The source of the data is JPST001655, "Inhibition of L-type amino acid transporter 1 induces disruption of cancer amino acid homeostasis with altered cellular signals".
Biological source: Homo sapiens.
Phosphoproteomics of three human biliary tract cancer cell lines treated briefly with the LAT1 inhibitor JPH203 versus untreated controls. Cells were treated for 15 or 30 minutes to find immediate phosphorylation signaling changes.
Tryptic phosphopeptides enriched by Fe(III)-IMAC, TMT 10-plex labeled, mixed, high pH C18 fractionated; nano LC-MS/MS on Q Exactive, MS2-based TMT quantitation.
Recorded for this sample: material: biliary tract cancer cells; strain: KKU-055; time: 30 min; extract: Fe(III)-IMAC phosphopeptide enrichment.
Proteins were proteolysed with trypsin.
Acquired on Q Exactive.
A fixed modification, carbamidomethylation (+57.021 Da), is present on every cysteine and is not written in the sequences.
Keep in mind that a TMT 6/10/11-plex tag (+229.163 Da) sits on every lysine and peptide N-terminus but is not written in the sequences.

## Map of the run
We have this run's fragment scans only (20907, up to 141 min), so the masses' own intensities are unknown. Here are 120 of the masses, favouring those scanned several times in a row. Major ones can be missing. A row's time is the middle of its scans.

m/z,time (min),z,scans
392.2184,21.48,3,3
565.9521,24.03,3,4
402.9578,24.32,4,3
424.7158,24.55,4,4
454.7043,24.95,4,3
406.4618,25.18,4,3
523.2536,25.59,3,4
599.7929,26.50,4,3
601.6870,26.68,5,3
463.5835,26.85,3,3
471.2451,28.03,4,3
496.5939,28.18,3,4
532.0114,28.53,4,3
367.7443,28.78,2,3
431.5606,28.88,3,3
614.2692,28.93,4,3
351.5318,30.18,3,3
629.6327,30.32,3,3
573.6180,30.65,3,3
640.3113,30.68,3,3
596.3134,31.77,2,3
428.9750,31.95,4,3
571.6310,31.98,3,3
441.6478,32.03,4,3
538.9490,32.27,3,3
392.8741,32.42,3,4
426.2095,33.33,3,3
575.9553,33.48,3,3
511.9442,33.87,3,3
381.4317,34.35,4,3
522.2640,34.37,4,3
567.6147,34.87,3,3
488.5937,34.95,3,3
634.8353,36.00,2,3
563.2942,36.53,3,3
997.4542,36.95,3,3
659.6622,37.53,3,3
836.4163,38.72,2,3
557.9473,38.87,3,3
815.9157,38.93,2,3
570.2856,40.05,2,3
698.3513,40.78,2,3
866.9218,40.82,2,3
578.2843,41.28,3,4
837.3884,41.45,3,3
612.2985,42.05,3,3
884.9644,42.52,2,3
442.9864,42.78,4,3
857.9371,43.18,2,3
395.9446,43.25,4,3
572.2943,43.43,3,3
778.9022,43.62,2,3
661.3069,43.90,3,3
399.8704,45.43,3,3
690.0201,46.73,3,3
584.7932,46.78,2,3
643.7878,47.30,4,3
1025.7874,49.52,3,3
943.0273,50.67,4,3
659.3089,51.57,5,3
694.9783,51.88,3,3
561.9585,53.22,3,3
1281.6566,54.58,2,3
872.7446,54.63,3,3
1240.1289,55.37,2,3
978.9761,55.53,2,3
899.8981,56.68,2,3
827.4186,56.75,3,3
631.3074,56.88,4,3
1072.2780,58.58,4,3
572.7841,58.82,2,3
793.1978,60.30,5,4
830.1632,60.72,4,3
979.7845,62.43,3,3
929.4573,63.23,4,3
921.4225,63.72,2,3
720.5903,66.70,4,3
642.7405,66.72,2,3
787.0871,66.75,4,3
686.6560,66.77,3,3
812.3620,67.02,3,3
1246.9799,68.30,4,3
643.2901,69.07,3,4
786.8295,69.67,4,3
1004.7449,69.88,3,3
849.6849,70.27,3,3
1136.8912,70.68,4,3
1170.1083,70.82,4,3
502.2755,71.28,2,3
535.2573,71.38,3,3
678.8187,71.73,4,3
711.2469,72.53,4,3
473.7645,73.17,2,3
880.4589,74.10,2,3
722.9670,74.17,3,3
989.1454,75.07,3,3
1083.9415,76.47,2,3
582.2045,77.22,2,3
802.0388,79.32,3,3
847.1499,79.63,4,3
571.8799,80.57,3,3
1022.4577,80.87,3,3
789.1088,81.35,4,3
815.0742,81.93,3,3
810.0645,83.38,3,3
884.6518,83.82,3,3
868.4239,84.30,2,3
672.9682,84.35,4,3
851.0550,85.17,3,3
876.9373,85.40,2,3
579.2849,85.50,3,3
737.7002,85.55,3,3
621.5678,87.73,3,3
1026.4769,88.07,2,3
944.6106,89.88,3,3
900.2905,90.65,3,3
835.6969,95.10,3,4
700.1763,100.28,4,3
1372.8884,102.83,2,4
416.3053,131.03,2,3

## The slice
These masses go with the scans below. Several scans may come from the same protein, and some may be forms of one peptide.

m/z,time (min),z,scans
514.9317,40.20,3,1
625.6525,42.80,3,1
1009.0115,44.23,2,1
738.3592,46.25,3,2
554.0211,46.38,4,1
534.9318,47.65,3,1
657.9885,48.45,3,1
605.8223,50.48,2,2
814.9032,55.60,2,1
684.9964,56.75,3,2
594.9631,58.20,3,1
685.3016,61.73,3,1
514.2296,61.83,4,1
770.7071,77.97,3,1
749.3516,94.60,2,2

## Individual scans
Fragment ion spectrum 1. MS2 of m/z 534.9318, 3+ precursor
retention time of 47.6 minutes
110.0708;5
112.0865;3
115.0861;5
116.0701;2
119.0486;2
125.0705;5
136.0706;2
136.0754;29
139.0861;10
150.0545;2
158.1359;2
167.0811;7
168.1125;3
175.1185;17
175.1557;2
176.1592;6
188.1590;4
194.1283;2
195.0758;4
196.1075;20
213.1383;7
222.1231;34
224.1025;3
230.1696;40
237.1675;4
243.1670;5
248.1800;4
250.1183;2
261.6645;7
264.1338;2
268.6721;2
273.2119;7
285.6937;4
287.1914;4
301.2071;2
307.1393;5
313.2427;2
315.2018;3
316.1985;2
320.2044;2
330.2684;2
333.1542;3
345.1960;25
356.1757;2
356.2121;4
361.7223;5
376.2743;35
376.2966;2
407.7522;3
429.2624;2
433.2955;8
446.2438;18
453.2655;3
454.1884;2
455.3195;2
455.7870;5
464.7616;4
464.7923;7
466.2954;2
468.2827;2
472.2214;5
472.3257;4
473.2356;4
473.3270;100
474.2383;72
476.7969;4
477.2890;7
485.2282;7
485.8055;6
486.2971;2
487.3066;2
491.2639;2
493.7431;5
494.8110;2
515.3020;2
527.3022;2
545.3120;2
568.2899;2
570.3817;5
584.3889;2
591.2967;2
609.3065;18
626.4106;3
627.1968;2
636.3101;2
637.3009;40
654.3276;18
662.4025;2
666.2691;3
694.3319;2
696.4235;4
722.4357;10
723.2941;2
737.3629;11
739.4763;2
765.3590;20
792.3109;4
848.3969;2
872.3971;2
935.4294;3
Top candidate: DEYQTS[Phospho]PPK
Confidence: 95%
From: Microtubule-actin cross-linking factor 1, isoforms 1/2/3/4/5 (MACF1, Q9UPN3)
Labelled peaks: {"Y immonium": 136.08, "cleaved tag": 230.17, "y2++": 237.17, "y3++": 285.69, "y4-H3PO4++": 320.20, "b1": 345.20, "y1": 376.27, "a2": 446.24, "y2-H2O": 455.32, "y2": 473.33, "b2": 474.24, "y3": 570.38, "a3": 609.31, "b3": 637.30, "a4": 737.36, "b4": 765.36, "b5-H2O": 848.40, "b6-H3PO4": 935.43}

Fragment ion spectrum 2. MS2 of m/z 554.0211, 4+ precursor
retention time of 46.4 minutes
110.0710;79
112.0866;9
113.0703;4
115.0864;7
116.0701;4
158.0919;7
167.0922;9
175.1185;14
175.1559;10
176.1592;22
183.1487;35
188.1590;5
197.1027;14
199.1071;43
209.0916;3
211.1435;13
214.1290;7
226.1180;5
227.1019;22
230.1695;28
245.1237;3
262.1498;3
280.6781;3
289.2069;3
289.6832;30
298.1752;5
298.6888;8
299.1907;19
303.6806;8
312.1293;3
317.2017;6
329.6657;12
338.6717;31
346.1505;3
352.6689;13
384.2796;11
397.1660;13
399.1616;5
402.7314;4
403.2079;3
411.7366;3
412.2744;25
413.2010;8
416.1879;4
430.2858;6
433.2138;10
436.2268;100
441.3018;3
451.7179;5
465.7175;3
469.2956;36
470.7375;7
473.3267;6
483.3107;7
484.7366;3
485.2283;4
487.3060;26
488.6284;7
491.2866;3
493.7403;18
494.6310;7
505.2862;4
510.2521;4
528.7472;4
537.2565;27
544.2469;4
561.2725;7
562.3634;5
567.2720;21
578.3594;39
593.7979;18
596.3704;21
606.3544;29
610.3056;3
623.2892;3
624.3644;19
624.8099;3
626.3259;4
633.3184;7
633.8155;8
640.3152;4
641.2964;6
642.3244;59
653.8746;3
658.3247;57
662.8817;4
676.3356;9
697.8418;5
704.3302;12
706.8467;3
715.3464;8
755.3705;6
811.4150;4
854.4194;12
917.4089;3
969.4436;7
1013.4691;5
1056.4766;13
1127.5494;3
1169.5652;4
Top candidate: S[Phospho]LGHPEPLSN[Deamidated]GRPQGNSR
Confidence: 90%
From: Presenilin-1 (PSEN1, P49768)
Labelled peaks: {"H immonium": 110.07, "R-NH3 immonium": 112.09, "y1-NH3": 158.09, "y1": 175.12, "int(PL-CO)": 183.15, "int(PE-CO)": 199.11, "int(PE-H2O)": 209.09, "int(PL)": 211.14, "int(GR)": 214.13, "int(PQ)": 226.12, "int(PE)": 227.10, "cleaved tag": 230.17, "y2-NH3": 245.12, "y2": 262.15, "int(PLS)": 298.18, "b4-H3PO4++": 303.68, "y6++": 329.67, "b4++": 352.67, "b1": 397.17, "b2-H3PO4": 412.27, "int(PLSN[Deamidated])": 413.20, "y4-NH3": 416.19, "y4": 433.21, "y8++": 436.23, "b6++": 465.72, "b3-H3PO4": 469.30, "y9-H2O++": 484.74, "y9-NH3++": 485.23, "y9++": 493.74, "b2": 510.25, "y10-NH3++": 528.75, "y10++": 537.26, "y5-NH3": 544.25, "y5": 561.27, "b3": 567.27, "y11++": 593.80, "b4-H3PO4": 606.35, "int(PLSN[Deamidated]GR)": 626.33, "y12-H2O++": 633.32, "y12-NH3++": 633.82, "y6-H2O": 640.32, "y6-NH3": 641.30, "y12++": 642.32, "y6": 658.32, "a4": 676.34, "y13-H2O++": 697.84, "b4": 704.33, "y13++": 706.85, "y14++": 755.37, "y8-NH3": 854.42, "y9-NH3": 969.44, "y10-NH3": 1056.48, "y11-NH3": 1169.57}

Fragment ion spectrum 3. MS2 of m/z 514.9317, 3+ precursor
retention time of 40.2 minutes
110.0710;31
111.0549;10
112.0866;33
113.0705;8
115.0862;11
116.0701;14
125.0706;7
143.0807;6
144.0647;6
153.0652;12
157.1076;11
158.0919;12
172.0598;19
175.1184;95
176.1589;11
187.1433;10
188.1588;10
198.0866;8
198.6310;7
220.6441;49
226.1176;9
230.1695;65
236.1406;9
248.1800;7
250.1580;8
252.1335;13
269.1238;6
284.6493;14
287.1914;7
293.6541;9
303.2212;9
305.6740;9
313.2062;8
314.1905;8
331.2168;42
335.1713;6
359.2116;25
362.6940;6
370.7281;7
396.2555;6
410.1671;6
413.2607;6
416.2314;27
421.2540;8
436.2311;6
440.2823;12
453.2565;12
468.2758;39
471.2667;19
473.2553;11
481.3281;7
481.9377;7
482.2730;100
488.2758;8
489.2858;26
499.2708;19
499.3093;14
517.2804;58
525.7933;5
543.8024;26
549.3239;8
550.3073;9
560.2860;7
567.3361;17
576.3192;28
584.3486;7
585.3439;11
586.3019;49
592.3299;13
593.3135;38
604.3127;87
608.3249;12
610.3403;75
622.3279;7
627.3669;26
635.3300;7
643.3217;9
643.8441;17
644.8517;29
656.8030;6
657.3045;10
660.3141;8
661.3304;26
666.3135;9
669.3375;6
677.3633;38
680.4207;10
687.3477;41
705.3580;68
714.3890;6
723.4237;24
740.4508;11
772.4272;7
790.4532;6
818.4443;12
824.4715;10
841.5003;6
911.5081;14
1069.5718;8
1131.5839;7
Top candidate: EGTSTLQS[Phospho]VRR
Confidence: 99%
From: Sorting nexin-11 (SNX11, Q9Y5W9)
Labelled peaks: {"R-NH3 immonium": 112.09, "y1-H2O": 157.11, "y1-NH3": 158.09, "y1": 175.12, "cleaved tag": 230.17, "y4-H3PO4++": 250.16, "y2-H2O": 313.21, "y2-NH3": 314.19, "y2": 331.22, "b1": 359.21, "y6-H3PO4++": 370.73, "y3-NH3": 413.26, "b2": 416.23, "y7-H3PO4++": 421.25, "p-H3PO4+++": 482.27, "a3": 489.29, "b3-H2O": 499.27, "y4-H3PO4": 499.31, "b3": 517.28, "y10-H3PO4++": 543.80, "a4": 576.32, "b4-H2O": 586.30, "b4": 604.31, "y5-H3PO4": 627.37, "a5": 677.36, "b5-H2O": 687.35, "b5": 705.36, "y6-H3PO4": 740.45, "a6": 790.45, "b6": 818.44, "y7-H3PO4": 841.50}

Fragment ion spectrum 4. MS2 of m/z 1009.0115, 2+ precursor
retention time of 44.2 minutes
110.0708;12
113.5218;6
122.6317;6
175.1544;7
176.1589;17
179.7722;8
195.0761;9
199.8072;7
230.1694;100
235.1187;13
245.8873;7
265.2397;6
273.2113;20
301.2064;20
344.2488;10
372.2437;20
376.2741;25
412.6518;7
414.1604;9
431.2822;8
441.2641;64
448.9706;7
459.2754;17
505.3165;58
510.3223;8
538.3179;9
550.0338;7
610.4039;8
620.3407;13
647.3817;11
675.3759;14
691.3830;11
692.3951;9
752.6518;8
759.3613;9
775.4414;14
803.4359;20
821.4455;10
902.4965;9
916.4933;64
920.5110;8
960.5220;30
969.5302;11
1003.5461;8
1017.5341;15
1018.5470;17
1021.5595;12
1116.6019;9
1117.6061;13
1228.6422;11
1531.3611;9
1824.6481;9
Top candidate: AAS[Phospho]PHQVTPQADEK
Confidence: 98%
From: Histone-lysine N-methyltransferase, H3 lysine-36 specific (NSD1, Q96L73)
Labelled peaks: {"H immonium": 110.07, "cleaved tag": 230.17, "int(PH)": 235.12, "a1": 273.21, "b1": 301.21, "a2": 344.25, "b2": 372.24, "y1": 376.27, "b3-H3PO4": 441.26, "y2": 505.32, "b4-H3PO4": 538.32, "y3": 620.34, "b5-H3PO4": 675.38, "y4": 691.38, "b6-H3PO4": 803.44, "b7-H3PO4": 902.50, "y6": 916.49, "b8-H3PO4": 1003.55, "y7": 1017.53, "y8": 1116.60, "b10-H3PO4": 1228.64}

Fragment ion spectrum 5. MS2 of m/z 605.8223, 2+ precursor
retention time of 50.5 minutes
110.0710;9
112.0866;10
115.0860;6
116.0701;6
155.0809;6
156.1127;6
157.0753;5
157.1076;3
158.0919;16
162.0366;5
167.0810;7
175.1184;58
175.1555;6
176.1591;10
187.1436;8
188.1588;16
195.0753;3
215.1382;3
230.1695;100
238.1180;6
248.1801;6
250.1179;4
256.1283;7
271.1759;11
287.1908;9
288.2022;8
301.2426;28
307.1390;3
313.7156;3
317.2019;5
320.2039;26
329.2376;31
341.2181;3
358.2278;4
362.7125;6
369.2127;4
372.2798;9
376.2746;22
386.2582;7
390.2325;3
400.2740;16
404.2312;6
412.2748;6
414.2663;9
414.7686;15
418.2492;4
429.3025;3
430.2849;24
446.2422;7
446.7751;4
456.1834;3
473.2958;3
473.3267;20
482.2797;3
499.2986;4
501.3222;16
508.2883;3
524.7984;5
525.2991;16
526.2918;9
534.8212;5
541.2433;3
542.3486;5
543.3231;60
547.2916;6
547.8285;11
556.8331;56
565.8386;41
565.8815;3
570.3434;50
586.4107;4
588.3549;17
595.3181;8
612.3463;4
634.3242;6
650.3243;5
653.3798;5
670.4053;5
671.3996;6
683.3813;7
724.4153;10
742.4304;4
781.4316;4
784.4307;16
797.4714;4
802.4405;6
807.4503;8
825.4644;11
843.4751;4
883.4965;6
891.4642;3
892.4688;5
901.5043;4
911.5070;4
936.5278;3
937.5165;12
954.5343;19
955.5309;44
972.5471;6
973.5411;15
Top candidate: VTAS[Phospho]PGTLR
Confidence: 99%
From: Isoform 2 of Splicing factor, suppressor of white-apricot homolog (SFSWAP, Q12872-2)
Labelled peaks: {"R-NH3 immonium": 112.09, "y1-H2O": 157.11, "y1-NH3": 158.09, "y1": 175.12, "cleaved tag": 230.17, "int(PGT-H2O)": 238.12, "int(PGT)": 256.13, "y2-NH3": 271.18, "y2": 288.20, "a1": 301.24, "b1": 329.24, "int(PGTL)": 369.21, "b2-H2O": 412.27, "b2": 430.28, "a3": 473.33, "b3": 501.32, "y5-NH3": 526.29, "y5": 543.32, "p-H3PO4++": 556.83, "b4-H3PO4": 570.34, "y6-H3PO4": 612.35, "y7-H3PO4": 683.38, "b6-H3PO4": 724.42, "y8-H3PO4": 784.43, "b7-H3PO4": 825.46}

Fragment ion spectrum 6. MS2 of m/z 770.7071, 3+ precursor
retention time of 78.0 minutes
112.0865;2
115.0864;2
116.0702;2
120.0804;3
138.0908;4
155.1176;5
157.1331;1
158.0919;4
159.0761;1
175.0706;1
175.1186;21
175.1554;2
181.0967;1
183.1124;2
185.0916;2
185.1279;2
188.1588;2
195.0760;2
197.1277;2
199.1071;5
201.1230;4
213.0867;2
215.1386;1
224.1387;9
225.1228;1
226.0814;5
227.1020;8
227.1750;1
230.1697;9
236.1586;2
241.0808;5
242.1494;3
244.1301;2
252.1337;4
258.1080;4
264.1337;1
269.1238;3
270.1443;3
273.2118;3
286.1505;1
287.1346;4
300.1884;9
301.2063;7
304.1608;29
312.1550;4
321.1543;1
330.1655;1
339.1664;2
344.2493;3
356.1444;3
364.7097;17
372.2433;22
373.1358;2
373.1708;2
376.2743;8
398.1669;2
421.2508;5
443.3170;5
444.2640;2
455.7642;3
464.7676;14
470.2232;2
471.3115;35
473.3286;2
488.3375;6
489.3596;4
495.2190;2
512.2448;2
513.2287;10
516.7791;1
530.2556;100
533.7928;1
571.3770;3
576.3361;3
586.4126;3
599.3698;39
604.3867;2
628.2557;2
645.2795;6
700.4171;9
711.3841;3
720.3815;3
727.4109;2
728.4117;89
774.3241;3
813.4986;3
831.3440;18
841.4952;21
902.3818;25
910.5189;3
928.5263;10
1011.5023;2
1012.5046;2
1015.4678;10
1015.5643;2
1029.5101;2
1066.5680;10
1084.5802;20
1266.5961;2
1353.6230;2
Top candidate: AAVQELSSS[Phospho]ILAGEDPEER
Confidence: 95%
Competing matches: AAVQELSS[Phospho]SILAGEDPEER 5%
From: Presenilin-1 (PSEN1, P49768)
Labelled peaks (best match): {"R-NH3 immonium": 112.09, "int(LA-CO)": 157.13, "y1-NH3": 158.09, "int(SS)": 175.07, "y1": 175.12, "int(LS-H2O)": 183.11, "int(DP-CO)": 185.09, "int(LA)": 185.13, "int(PE-CO)": 199.11, "int(LS)": 201.12, "int(DP)": 213.09, "int(PE)": 227.10, "int(IL)": 227.18, "cleaved tag": 230.17, "int(LAG)": 242.15, "int(QE)": 258.11, "a1": 273.21, "y2-H2O": 286.15, "y2-NH3": 287.13, "b1": 301.21, "y2": 304.16, "int(ELS-H2O)": 312.16, "int(ELS)": 330.17, "a2": 344.25, "int(PEE)": 356.14, "b2": 372.24, "int(AGED)": 373.14, "a3": 443.32, "b3": 471.31, "y4-H2O": 512.24, "y4-NH3": 513.23, "y4": 530.26, "a4": 571.38, "b4": 599.37, "y5-NH3": 628.26, "y5": 645.28, "a5": 700.42, "b5-NH3": 711.38, "b5": 728.41, "y6": 774.32, "a6": 813.50, "y7": 831.34, "b6": 841.50, "y8": 902.38, "b7-H2O": 910.52, "b7": 928.53, "y9": 1015.47, "b8": 1015.56, "b9-H3PO4": 1084.58}

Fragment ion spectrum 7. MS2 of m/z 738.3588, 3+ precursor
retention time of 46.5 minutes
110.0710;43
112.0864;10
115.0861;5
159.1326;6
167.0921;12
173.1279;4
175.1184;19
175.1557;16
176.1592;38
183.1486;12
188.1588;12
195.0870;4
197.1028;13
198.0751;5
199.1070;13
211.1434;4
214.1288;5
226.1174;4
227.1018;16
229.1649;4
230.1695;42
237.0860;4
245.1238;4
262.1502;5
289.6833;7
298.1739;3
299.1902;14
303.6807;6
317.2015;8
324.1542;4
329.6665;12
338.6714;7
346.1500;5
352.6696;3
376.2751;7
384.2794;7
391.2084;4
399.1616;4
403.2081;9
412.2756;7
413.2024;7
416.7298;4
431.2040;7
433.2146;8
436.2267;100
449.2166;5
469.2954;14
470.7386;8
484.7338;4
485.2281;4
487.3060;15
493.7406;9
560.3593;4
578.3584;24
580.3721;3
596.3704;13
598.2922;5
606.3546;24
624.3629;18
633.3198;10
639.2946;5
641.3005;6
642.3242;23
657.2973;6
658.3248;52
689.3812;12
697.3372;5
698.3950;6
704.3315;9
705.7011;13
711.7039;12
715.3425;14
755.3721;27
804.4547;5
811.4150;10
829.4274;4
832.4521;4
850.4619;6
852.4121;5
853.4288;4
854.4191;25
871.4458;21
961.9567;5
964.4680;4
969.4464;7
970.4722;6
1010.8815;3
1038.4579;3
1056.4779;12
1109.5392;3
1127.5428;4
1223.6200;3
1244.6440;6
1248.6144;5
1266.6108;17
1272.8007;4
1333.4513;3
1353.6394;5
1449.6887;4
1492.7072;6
Same neutral mass as scan 2, at another charge and at about the same time. A modification may sit on another residue here, which would move the fragments between the two sites. Shared peaks include scan 2's y1, y2, y4, y6, y6++, y8++ and y9++.
Top candidate: SLGHPEPLS[Phospho]N[Deamidated]GRPQGNSR
Confidence: 90%
From: Presenilin-1 (PSEN1, P49768)
Labelled peaks: {"H immonium": 110.07, "R-NH3 immonium": 112.09, "int(GH-CO)": 167.09, "y1": 175.12, "int(PL-CO)": 183.15, "int(GH)": 195.09, "int(PE-CO)": 199.11, "int(PL)": 211.14, "int(GR)": 214.13, "int(PQ)": 226.12, "int(PE)": 227.10, "cleaved tag": 230.17, "y2-NH3": 245.12, "y2": 262.15, "b4-H2O++": 303.68, "b1": 317.20, "int(PEP)": 324.15, "y6++": 329.67, "b2-H2O": 412.28, "b6-H2O++": 416.73, "y4": 433.21, "y8++": 436.23, "b3-H2O": 469.30, "y9-H2O++": 484.73, "y9-NH3++": 485.23, "b3": 487.31, "y9++": 493.74, "a4": 596.37, "b4-H2O": 606.35, "b4": 624.36, "y12-H3PO4++": 633.32, "y6-NH3": 641.30, "y6": 658.32, "p-H3PO4+++": 705.70, "b6-H2O": 832.45, "b6": 850.46, "y8-H2O": 853.43, "y8-NH3": 854.42, "y8": 871.45, "y9-NH3": 969.45, "b10-H3PO4": 1244.64}

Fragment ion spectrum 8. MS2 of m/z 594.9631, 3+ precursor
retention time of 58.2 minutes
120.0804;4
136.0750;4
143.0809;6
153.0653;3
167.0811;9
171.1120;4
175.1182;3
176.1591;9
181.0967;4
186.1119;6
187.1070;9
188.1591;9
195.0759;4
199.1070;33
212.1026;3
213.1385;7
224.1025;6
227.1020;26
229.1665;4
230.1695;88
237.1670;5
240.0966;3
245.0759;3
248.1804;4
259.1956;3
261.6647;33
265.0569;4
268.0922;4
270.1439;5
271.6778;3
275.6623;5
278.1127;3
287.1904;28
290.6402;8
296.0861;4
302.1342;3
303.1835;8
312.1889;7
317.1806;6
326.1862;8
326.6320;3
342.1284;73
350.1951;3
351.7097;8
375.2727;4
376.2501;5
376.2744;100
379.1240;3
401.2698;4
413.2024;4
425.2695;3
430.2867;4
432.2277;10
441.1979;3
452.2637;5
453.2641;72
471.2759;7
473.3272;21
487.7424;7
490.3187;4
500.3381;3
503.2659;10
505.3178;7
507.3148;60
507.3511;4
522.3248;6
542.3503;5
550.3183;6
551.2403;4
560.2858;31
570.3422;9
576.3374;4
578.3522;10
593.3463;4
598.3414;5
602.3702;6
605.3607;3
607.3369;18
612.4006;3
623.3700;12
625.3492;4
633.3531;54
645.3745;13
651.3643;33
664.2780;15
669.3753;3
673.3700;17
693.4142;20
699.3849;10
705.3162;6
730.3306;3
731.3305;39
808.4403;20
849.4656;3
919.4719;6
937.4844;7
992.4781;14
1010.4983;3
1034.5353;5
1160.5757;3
Top candidate: GPS[Phospho]PTPEDVSMK
Confidence: 99%
From: G2/mitotic-specific cyclin-B2 (CCNB2, O95067)
Labelled peaks: {"cleaved tag": 230.17, "a1": 259.20, "b1": 287.19, "int(DVS)": 302.13, "int(PED)": 342.13, "y1": 376.27, "int(PEDV)": 441.20, "b3-H3PO4": 453.26, "y2": 507.31, "b4-H3PO4": 550.32, "b3": 551.24, "y3-H2O": 576.34, "b5-H3PO4": 651.36, "y4": 693.41, "b5-H2O": 731.33, "y5": 808.44, "y6-H2O": 919.47, "y6": 937.48, "b8-H3PO4": 992.48, "y7": 1034.54}

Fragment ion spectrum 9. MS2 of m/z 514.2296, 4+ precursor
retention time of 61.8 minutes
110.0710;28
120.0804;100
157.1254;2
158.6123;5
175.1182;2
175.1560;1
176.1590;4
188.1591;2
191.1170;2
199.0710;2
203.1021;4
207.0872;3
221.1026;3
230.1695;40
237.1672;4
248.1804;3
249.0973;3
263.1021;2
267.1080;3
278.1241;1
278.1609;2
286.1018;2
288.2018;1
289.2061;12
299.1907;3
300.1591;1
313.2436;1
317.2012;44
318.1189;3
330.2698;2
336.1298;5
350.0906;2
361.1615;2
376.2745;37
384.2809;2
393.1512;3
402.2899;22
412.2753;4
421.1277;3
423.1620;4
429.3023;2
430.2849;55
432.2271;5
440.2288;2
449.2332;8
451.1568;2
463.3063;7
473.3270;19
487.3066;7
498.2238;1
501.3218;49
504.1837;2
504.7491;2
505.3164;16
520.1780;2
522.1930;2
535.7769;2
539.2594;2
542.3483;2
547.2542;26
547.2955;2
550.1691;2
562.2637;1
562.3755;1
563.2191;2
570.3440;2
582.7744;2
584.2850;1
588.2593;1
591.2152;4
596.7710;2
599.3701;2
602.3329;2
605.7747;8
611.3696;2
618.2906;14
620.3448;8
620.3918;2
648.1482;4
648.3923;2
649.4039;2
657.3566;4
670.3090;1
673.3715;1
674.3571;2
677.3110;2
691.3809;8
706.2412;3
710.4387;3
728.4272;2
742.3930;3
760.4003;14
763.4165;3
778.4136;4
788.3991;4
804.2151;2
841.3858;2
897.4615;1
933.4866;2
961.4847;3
Top candidate: SLAFDS[Phospho]EHS[Phospho]ADEK
Confidence: 99%
From: Histone-lysine N-methyltransferase, H3 lysine-36 specific (NSD1, Q96L73)
Labelled peaks: {"H immonium": 110.07, "F immonium": 120.08, "cleaved tag": 230.17, "int(EH-H2O)": 249.10, "int(FD)": 263.10, "int(EH)": 267.11, "a1": 289.21, "b1": 317.20, "y1": 376.27, "a2": 402.29, "b2-H2O": 412.28, "b2": 430.28, "y6-H3PO4++": 449.23, "a3": 473.33, "y2-H2O": 487.31, "y6++": 498.22, "b3": 501.32, "y2": 505.32, "y3-H2O": 602.33, "y3": 620.34, "a4": 620.39, "b4": 648.39, "y4-H2O": 673.37, "y4-NH3": 674.36, "y4": 691.38, "y5-H3PO4": 760.40, "b5": 763.42, "y6-H3PO4": 897.46, "b7-H3PO4": 961.48}

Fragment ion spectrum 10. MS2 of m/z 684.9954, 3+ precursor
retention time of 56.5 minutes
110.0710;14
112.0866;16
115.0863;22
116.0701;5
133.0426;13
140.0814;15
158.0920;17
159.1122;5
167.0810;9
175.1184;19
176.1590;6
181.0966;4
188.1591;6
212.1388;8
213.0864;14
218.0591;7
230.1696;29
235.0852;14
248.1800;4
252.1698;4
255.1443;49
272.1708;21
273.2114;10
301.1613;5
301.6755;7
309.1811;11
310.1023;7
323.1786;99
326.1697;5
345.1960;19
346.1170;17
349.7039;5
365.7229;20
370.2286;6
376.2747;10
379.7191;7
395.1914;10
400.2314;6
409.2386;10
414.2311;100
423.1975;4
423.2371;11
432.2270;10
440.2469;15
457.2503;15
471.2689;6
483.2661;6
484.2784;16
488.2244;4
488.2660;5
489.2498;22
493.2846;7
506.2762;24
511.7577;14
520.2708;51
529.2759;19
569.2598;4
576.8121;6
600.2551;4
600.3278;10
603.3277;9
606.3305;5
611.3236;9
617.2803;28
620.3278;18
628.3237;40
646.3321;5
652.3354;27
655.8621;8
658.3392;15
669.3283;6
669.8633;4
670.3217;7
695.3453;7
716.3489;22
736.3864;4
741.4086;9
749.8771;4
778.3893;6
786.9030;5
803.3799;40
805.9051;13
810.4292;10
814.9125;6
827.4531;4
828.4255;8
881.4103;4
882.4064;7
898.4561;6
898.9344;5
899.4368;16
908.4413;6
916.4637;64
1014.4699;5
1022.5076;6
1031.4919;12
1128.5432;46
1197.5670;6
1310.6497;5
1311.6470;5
Top candidate: DSGRLS[Phospho]PDLSVCGQPR
Confidence: 99%
From: Serine/threonine-protein kinase haspin (HASPIN, Q8TF76)
Labelled peaks: {"R-NH3 immonium": 112.09, "C(cam) immonium": 133.04, "y1-NH3": 158.09, "y1": 175.12, "int(PD)": 213.09, "int(CG)": 218.06, "cleaved tag": 230.17, "y2-NH3": 255.14, "y2": 272.17, "int(SGR)": 301.16, "b4++": 323.18, "int(PDL)": 326.17, "b1": 345.20, "int(CGQ)": 346.12, "b5++": 379.72, "y3": 400.23, "b6-H3PO4++": 414.23, "b2": 432.23, "y4": 457.25, "b3": 489.25, "b8-H3PO4++": 520.27, "b8++": 569.26, "b9-H3PO4++": 576.81, "y5-NH3": 600.26, "y5": 617.28, "b10-H3PO4++": 620.33, "b4-NH3": 628.32, "p-H3PO4+++": 652.34, "b11-H3PO4++": 669.86, "y6": 716.35, "b5-NH3": 741.41, "b12-H3PO4++": 749.88, "b13-H3PO4++": 778.39, "y7": 803.38, "y15-H3PO4++": 805.91, "b6-H3PO4": 827.45, "b14-H2O++": 882.41, "y8-H2O": 898.46, "y8-NH3": 899.44, "y8": 916.46, "y9-NH3": 1014.47, "y9": 1031.49, "y10": 1128.54, "y11-H3PO4": 1197.57, "y12-H3PO4": 1310.65, "y12-H3PO4 M+1": 1311.65}

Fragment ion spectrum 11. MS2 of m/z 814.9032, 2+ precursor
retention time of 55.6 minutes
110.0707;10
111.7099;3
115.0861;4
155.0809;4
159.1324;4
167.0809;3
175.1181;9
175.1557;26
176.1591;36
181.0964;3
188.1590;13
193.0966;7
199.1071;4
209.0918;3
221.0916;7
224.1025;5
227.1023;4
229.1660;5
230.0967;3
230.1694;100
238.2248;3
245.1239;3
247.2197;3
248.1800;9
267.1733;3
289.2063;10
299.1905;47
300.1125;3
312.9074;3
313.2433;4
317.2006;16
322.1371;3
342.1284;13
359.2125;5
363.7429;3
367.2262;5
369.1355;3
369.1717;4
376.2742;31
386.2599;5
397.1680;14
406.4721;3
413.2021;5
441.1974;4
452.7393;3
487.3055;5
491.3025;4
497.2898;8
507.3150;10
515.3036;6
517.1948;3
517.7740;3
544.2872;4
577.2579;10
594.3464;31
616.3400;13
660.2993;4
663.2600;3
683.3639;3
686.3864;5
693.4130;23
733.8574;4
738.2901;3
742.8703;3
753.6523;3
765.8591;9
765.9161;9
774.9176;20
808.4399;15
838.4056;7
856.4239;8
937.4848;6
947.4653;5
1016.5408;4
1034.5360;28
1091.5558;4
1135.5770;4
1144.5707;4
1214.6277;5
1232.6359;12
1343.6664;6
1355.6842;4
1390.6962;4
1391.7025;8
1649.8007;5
Relative to scan 8, this peptide measures about 154.08 Da lighter. The peaks in common include that scan's y1, y2, y4, y5, y6 and y7. Moved by the same mass: that scan's b3 to 397.17 (b1 here).
Top candidate: S[Phospho]PTPEDVSMK
Confidence: 99%
From: G2/mitotic-specific cyclin-B2 (CCNB2, O95067)
Labelled peaks: {"cleaved tag": 230.17, "int(PED)": 342.13, "a1": 369.17, "y1": 376.27, "b1": 397.17, "int(PEDV)": 441.20, "b3-H3PO4": 497.29, "y2": 507.32, "y7++": 517.77, "b3-H2O": 577.26, "y3": 594.35, "y4": 693.41, "p-H3PO4++": 765.92, "y5": 808.44, "b6-H3PO4": 838.41, "y6": 937.48, "y7": 1034.54, "y8": 1135.58, "y9-H2O": 1214.63, "y9": 1232.64}

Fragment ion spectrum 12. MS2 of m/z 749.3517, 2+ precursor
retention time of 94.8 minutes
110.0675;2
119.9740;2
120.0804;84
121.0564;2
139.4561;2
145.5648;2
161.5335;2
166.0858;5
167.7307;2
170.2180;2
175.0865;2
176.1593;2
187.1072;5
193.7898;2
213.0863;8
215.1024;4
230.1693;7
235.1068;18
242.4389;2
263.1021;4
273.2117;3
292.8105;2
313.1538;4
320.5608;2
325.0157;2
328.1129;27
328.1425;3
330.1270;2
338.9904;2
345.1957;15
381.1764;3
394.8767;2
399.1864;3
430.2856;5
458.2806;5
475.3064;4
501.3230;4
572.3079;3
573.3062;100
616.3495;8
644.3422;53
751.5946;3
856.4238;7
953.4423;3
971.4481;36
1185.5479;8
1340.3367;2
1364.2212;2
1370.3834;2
Top candidate: DLDAPDDVDFF
Confidence: 99%
From: Serrate RNA effector molecule homolog (SRRT, Q9BXP5)
Labelled peaks: {"F immonium": 120.08, "y1": 166.09, "int(DV-CO)": 187.11, "int(PD)": 213.09, "int(DV)": 215.10, "cleaved tag": 230.17, "int(DF-CO)": 235.11, "int(DF)": 263.10, "y2": 313.15, "int(PDD)": 328.11, "int(DDV)": 330.13, "b1": 345.20, "a2": 430.29, "b2": 458.28, "b3": 573.31, "a4": 616.35, "b4": 644.34, "b6": 856.42, "b7-H2O": 953.44, "b7": 971.45, "b9": 1185.55}

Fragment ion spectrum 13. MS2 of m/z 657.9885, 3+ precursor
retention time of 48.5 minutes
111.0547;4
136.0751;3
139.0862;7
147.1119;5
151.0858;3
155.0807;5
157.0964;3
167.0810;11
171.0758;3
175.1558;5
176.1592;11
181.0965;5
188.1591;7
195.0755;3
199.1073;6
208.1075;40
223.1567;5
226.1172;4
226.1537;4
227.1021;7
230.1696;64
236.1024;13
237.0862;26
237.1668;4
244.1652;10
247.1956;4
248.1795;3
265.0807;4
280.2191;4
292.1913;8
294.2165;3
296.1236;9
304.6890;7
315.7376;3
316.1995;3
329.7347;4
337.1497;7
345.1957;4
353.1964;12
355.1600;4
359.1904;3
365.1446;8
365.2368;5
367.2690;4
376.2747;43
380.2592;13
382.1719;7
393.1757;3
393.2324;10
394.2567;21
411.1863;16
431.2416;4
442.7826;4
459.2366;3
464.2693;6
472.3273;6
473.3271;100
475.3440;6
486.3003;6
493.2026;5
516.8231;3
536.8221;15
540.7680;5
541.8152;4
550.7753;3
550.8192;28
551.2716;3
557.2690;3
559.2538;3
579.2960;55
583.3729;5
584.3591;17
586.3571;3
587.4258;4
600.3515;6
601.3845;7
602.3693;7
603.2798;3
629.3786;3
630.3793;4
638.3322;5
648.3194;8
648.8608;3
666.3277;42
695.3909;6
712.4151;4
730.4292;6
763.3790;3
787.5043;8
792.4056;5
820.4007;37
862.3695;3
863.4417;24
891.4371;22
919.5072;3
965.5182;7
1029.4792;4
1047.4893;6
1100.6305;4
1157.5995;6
Top candidate: YADSPGASS[Phospho]PEQPK
Confidence: 75%
Competing matches: YADSPGAS[Phospho]SPEQPK 20%
From: ETS-related transcription factor Elf-1 (ELF1, P32519)
Labelled peaks (best match): {"Y immonium": 136.08, "int(PGA)": 226.12, "cleaved tag": 230.17, "y2++": 237.17, "int(PEQ-H2O)": 337.15, "int(PEQ)": 355.16, "a1": 365.24, "y1": 376.27, "b1": 393.23, "b2": 464.27, "y2": 473.33, "b3": 579.30, "y3-H2O": 583.37, "y3-NH3": 584.36, "y3": 601.38, "a4": 638.33, "b4-H2O": 648.32, "b4": 666.33, "y4-H2O": 712.42, "y4": 730.43, "b5": 763.38, "a6": 792.41, "b6": 820.40, "a7": 863.44, "b7": 891.44, "b9-H3PO4": 1047.49}

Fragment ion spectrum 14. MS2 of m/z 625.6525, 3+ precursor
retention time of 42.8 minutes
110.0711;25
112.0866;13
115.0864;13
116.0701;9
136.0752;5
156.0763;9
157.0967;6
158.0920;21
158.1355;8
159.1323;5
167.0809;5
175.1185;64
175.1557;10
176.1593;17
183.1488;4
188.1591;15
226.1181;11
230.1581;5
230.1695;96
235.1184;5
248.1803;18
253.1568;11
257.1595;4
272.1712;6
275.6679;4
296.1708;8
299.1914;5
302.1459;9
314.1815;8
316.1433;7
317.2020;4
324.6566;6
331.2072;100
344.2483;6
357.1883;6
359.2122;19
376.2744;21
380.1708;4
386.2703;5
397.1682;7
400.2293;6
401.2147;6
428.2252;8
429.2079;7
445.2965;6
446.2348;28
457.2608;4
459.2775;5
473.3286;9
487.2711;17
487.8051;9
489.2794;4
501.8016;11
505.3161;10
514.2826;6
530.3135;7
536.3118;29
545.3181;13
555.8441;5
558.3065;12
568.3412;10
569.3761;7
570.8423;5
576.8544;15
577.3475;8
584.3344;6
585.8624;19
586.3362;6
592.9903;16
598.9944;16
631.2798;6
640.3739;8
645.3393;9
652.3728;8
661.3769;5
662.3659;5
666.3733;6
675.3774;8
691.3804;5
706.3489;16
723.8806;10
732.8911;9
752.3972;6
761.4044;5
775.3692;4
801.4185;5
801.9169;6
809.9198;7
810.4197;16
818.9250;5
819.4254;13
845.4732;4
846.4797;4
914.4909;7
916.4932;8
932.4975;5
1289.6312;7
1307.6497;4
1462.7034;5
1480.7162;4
Relative to scan 4, this peptide measures about 142.07 Da lighter. Shared peaks include scan 4's y1, y2, y4 and y6.
Top candidate: S[Phospho]PHQVTPQADEK
Confidence: 65%
From: Histone-lysine N-methyltransferase, H3 lysine-36 specific (NSD1, Q96L73), if the peptide is right
Labelled peaks: {"H immonium": 110.07, "cleaved tag": 230.17, "b3++": 316.14, "y1": 376.27, "b4++": 380.17, "b1": 397.17, "y5-H2O++": 401.21, "y2": 505.32, "p-H3PO4+++": 592.99, "b3": 631.28, "y4": 691.38, "y5-H2O": 801.42, "y6": 916.49}

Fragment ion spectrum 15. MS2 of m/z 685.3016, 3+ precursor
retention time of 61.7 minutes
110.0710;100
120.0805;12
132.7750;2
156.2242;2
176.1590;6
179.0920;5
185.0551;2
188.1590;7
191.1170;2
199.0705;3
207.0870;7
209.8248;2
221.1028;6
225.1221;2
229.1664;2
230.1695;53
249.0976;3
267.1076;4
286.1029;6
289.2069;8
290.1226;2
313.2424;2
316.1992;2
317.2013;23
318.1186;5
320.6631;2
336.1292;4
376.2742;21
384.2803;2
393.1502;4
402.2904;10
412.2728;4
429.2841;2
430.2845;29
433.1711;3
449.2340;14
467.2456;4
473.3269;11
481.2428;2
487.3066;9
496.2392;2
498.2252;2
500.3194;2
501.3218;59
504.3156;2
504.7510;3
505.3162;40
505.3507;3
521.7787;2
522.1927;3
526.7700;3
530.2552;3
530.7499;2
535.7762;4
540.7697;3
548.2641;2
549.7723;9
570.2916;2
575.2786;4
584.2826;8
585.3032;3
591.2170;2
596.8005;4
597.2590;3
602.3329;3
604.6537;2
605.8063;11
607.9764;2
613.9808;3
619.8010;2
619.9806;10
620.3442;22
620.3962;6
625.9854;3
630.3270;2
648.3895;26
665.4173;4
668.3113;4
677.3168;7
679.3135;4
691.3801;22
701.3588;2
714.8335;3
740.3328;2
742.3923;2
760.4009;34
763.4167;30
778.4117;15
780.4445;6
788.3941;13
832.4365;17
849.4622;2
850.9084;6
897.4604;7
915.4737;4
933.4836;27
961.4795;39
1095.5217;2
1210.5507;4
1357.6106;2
The same neutral mass as scan 9, in a different charge state and at about the same time. Recurring here: that scan's b3, b4, b5, y1, y2, y3, y4 and y6++.
Top candidate: SLAFDS[Phospho]EHS[Phospho]ADEK
Confidence: 99%
From: Histone-lysine N-methyltransferase, H3 lysine-36 specific (NSD1, Q96L73)
Labelled peaks: {"H immonium": 110.07, "F immonium": 120.08, "cleaved tag": 230.17, "int(EH-H2O)": 249.10, "int(EH)": 267.11, "a1": 289.21, "b1": 317.20, "y1": 376.27, "a2": 402.29, "b2-H2O": 412.27, "b2": 430.28, "y6-H3PO4++": 449.23, "a3": 473.33, "y2-H2O": 487.31, "y6++": 498.23, "b3": 501.32, "y2": 505.32, "b8-H3PO4++": 549.77, "y8-H3PO4++": 597.26, "y3-H2O": 602.33, "y3": 620.34, "a4": 620.40, "b4": 648.39, "y4": 691.38, "y5-H3PO4": 760.40, "b5": 763.42, "b6-H3PO4": 832.44, "y6-H3PO4": 897.46, "b7-H3PO4": 961.48}

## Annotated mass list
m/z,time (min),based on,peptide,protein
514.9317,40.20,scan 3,EGTSTLQS[Phospho]VRR,SNX11
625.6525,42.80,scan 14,S[Phospho]PHQVTPQADEK (uncertain),"NSD1, if the peptide is right"
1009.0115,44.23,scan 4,AAS[Phospho]PHQVTPQADEK,NSD1
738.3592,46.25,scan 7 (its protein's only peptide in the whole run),SLGHPEPLS[Phospho]N[Deamidated]GRPQGNSR,PSEN1 (rests on one peptide)
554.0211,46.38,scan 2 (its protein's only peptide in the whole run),S[Phospho]LGHPEPLSN[Deamidated]GRPQGNSR,PSEN1 (rests on one peptide)
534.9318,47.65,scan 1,DEYQTS[Phospho]PPK,MACF1
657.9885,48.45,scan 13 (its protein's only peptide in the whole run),YADSPGASS[Phospho]PEQPK (site uncertain),ELF1 (rests on one peptide)
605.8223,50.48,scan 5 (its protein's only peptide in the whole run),VTAS[Phospho]PGTLR,SFSWAP (rests on one peptide)
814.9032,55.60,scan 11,S[Phospho]PTPEDVSMK,CCNB2
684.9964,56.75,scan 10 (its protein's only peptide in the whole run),DSGRLS[Phospho]PDLSVCGQPR,HASPIN (rests on one peptide)
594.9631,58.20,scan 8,GPS[Phospho]PTPEDVSMK,CCNB2
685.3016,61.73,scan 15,SLAFDS[Phospho]EHS[Phospho]ADEK,NSD1
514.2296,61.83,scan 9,SLAFDS[Phospho]EHS[Phospho]ADEK,NSD1
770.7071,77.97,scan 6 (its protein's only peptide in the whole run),AAVQELSSS[Phospho]ILAGEDPEER (site uncertain),PSEN1 (rests on one peptide)
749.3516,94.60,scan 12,DLDAPDDVDFF,SRRT

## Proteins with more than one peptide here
- Scans 2, 6 and 7: 2 peptides of Presenilin-1 (PSEN1, P49768). These scans cover residues 43-60 and 359-377 of its 467 residues.
- Scans 4, 9 and 15: 2 peptides of Histone-lysine N-methyltransferase, H3 lysine-36 specific (NSD1, Q96L73). These scans cover residues 478-490 and 2469-2482 of its 2696 residues. Scan 14 may belong here too.
- Scans 8 and 11: 2 peptides of G2/mitotic-specific cyclin-B2 (CCNB2, O95067). These scans cover residues 90-101 of its 398 residues.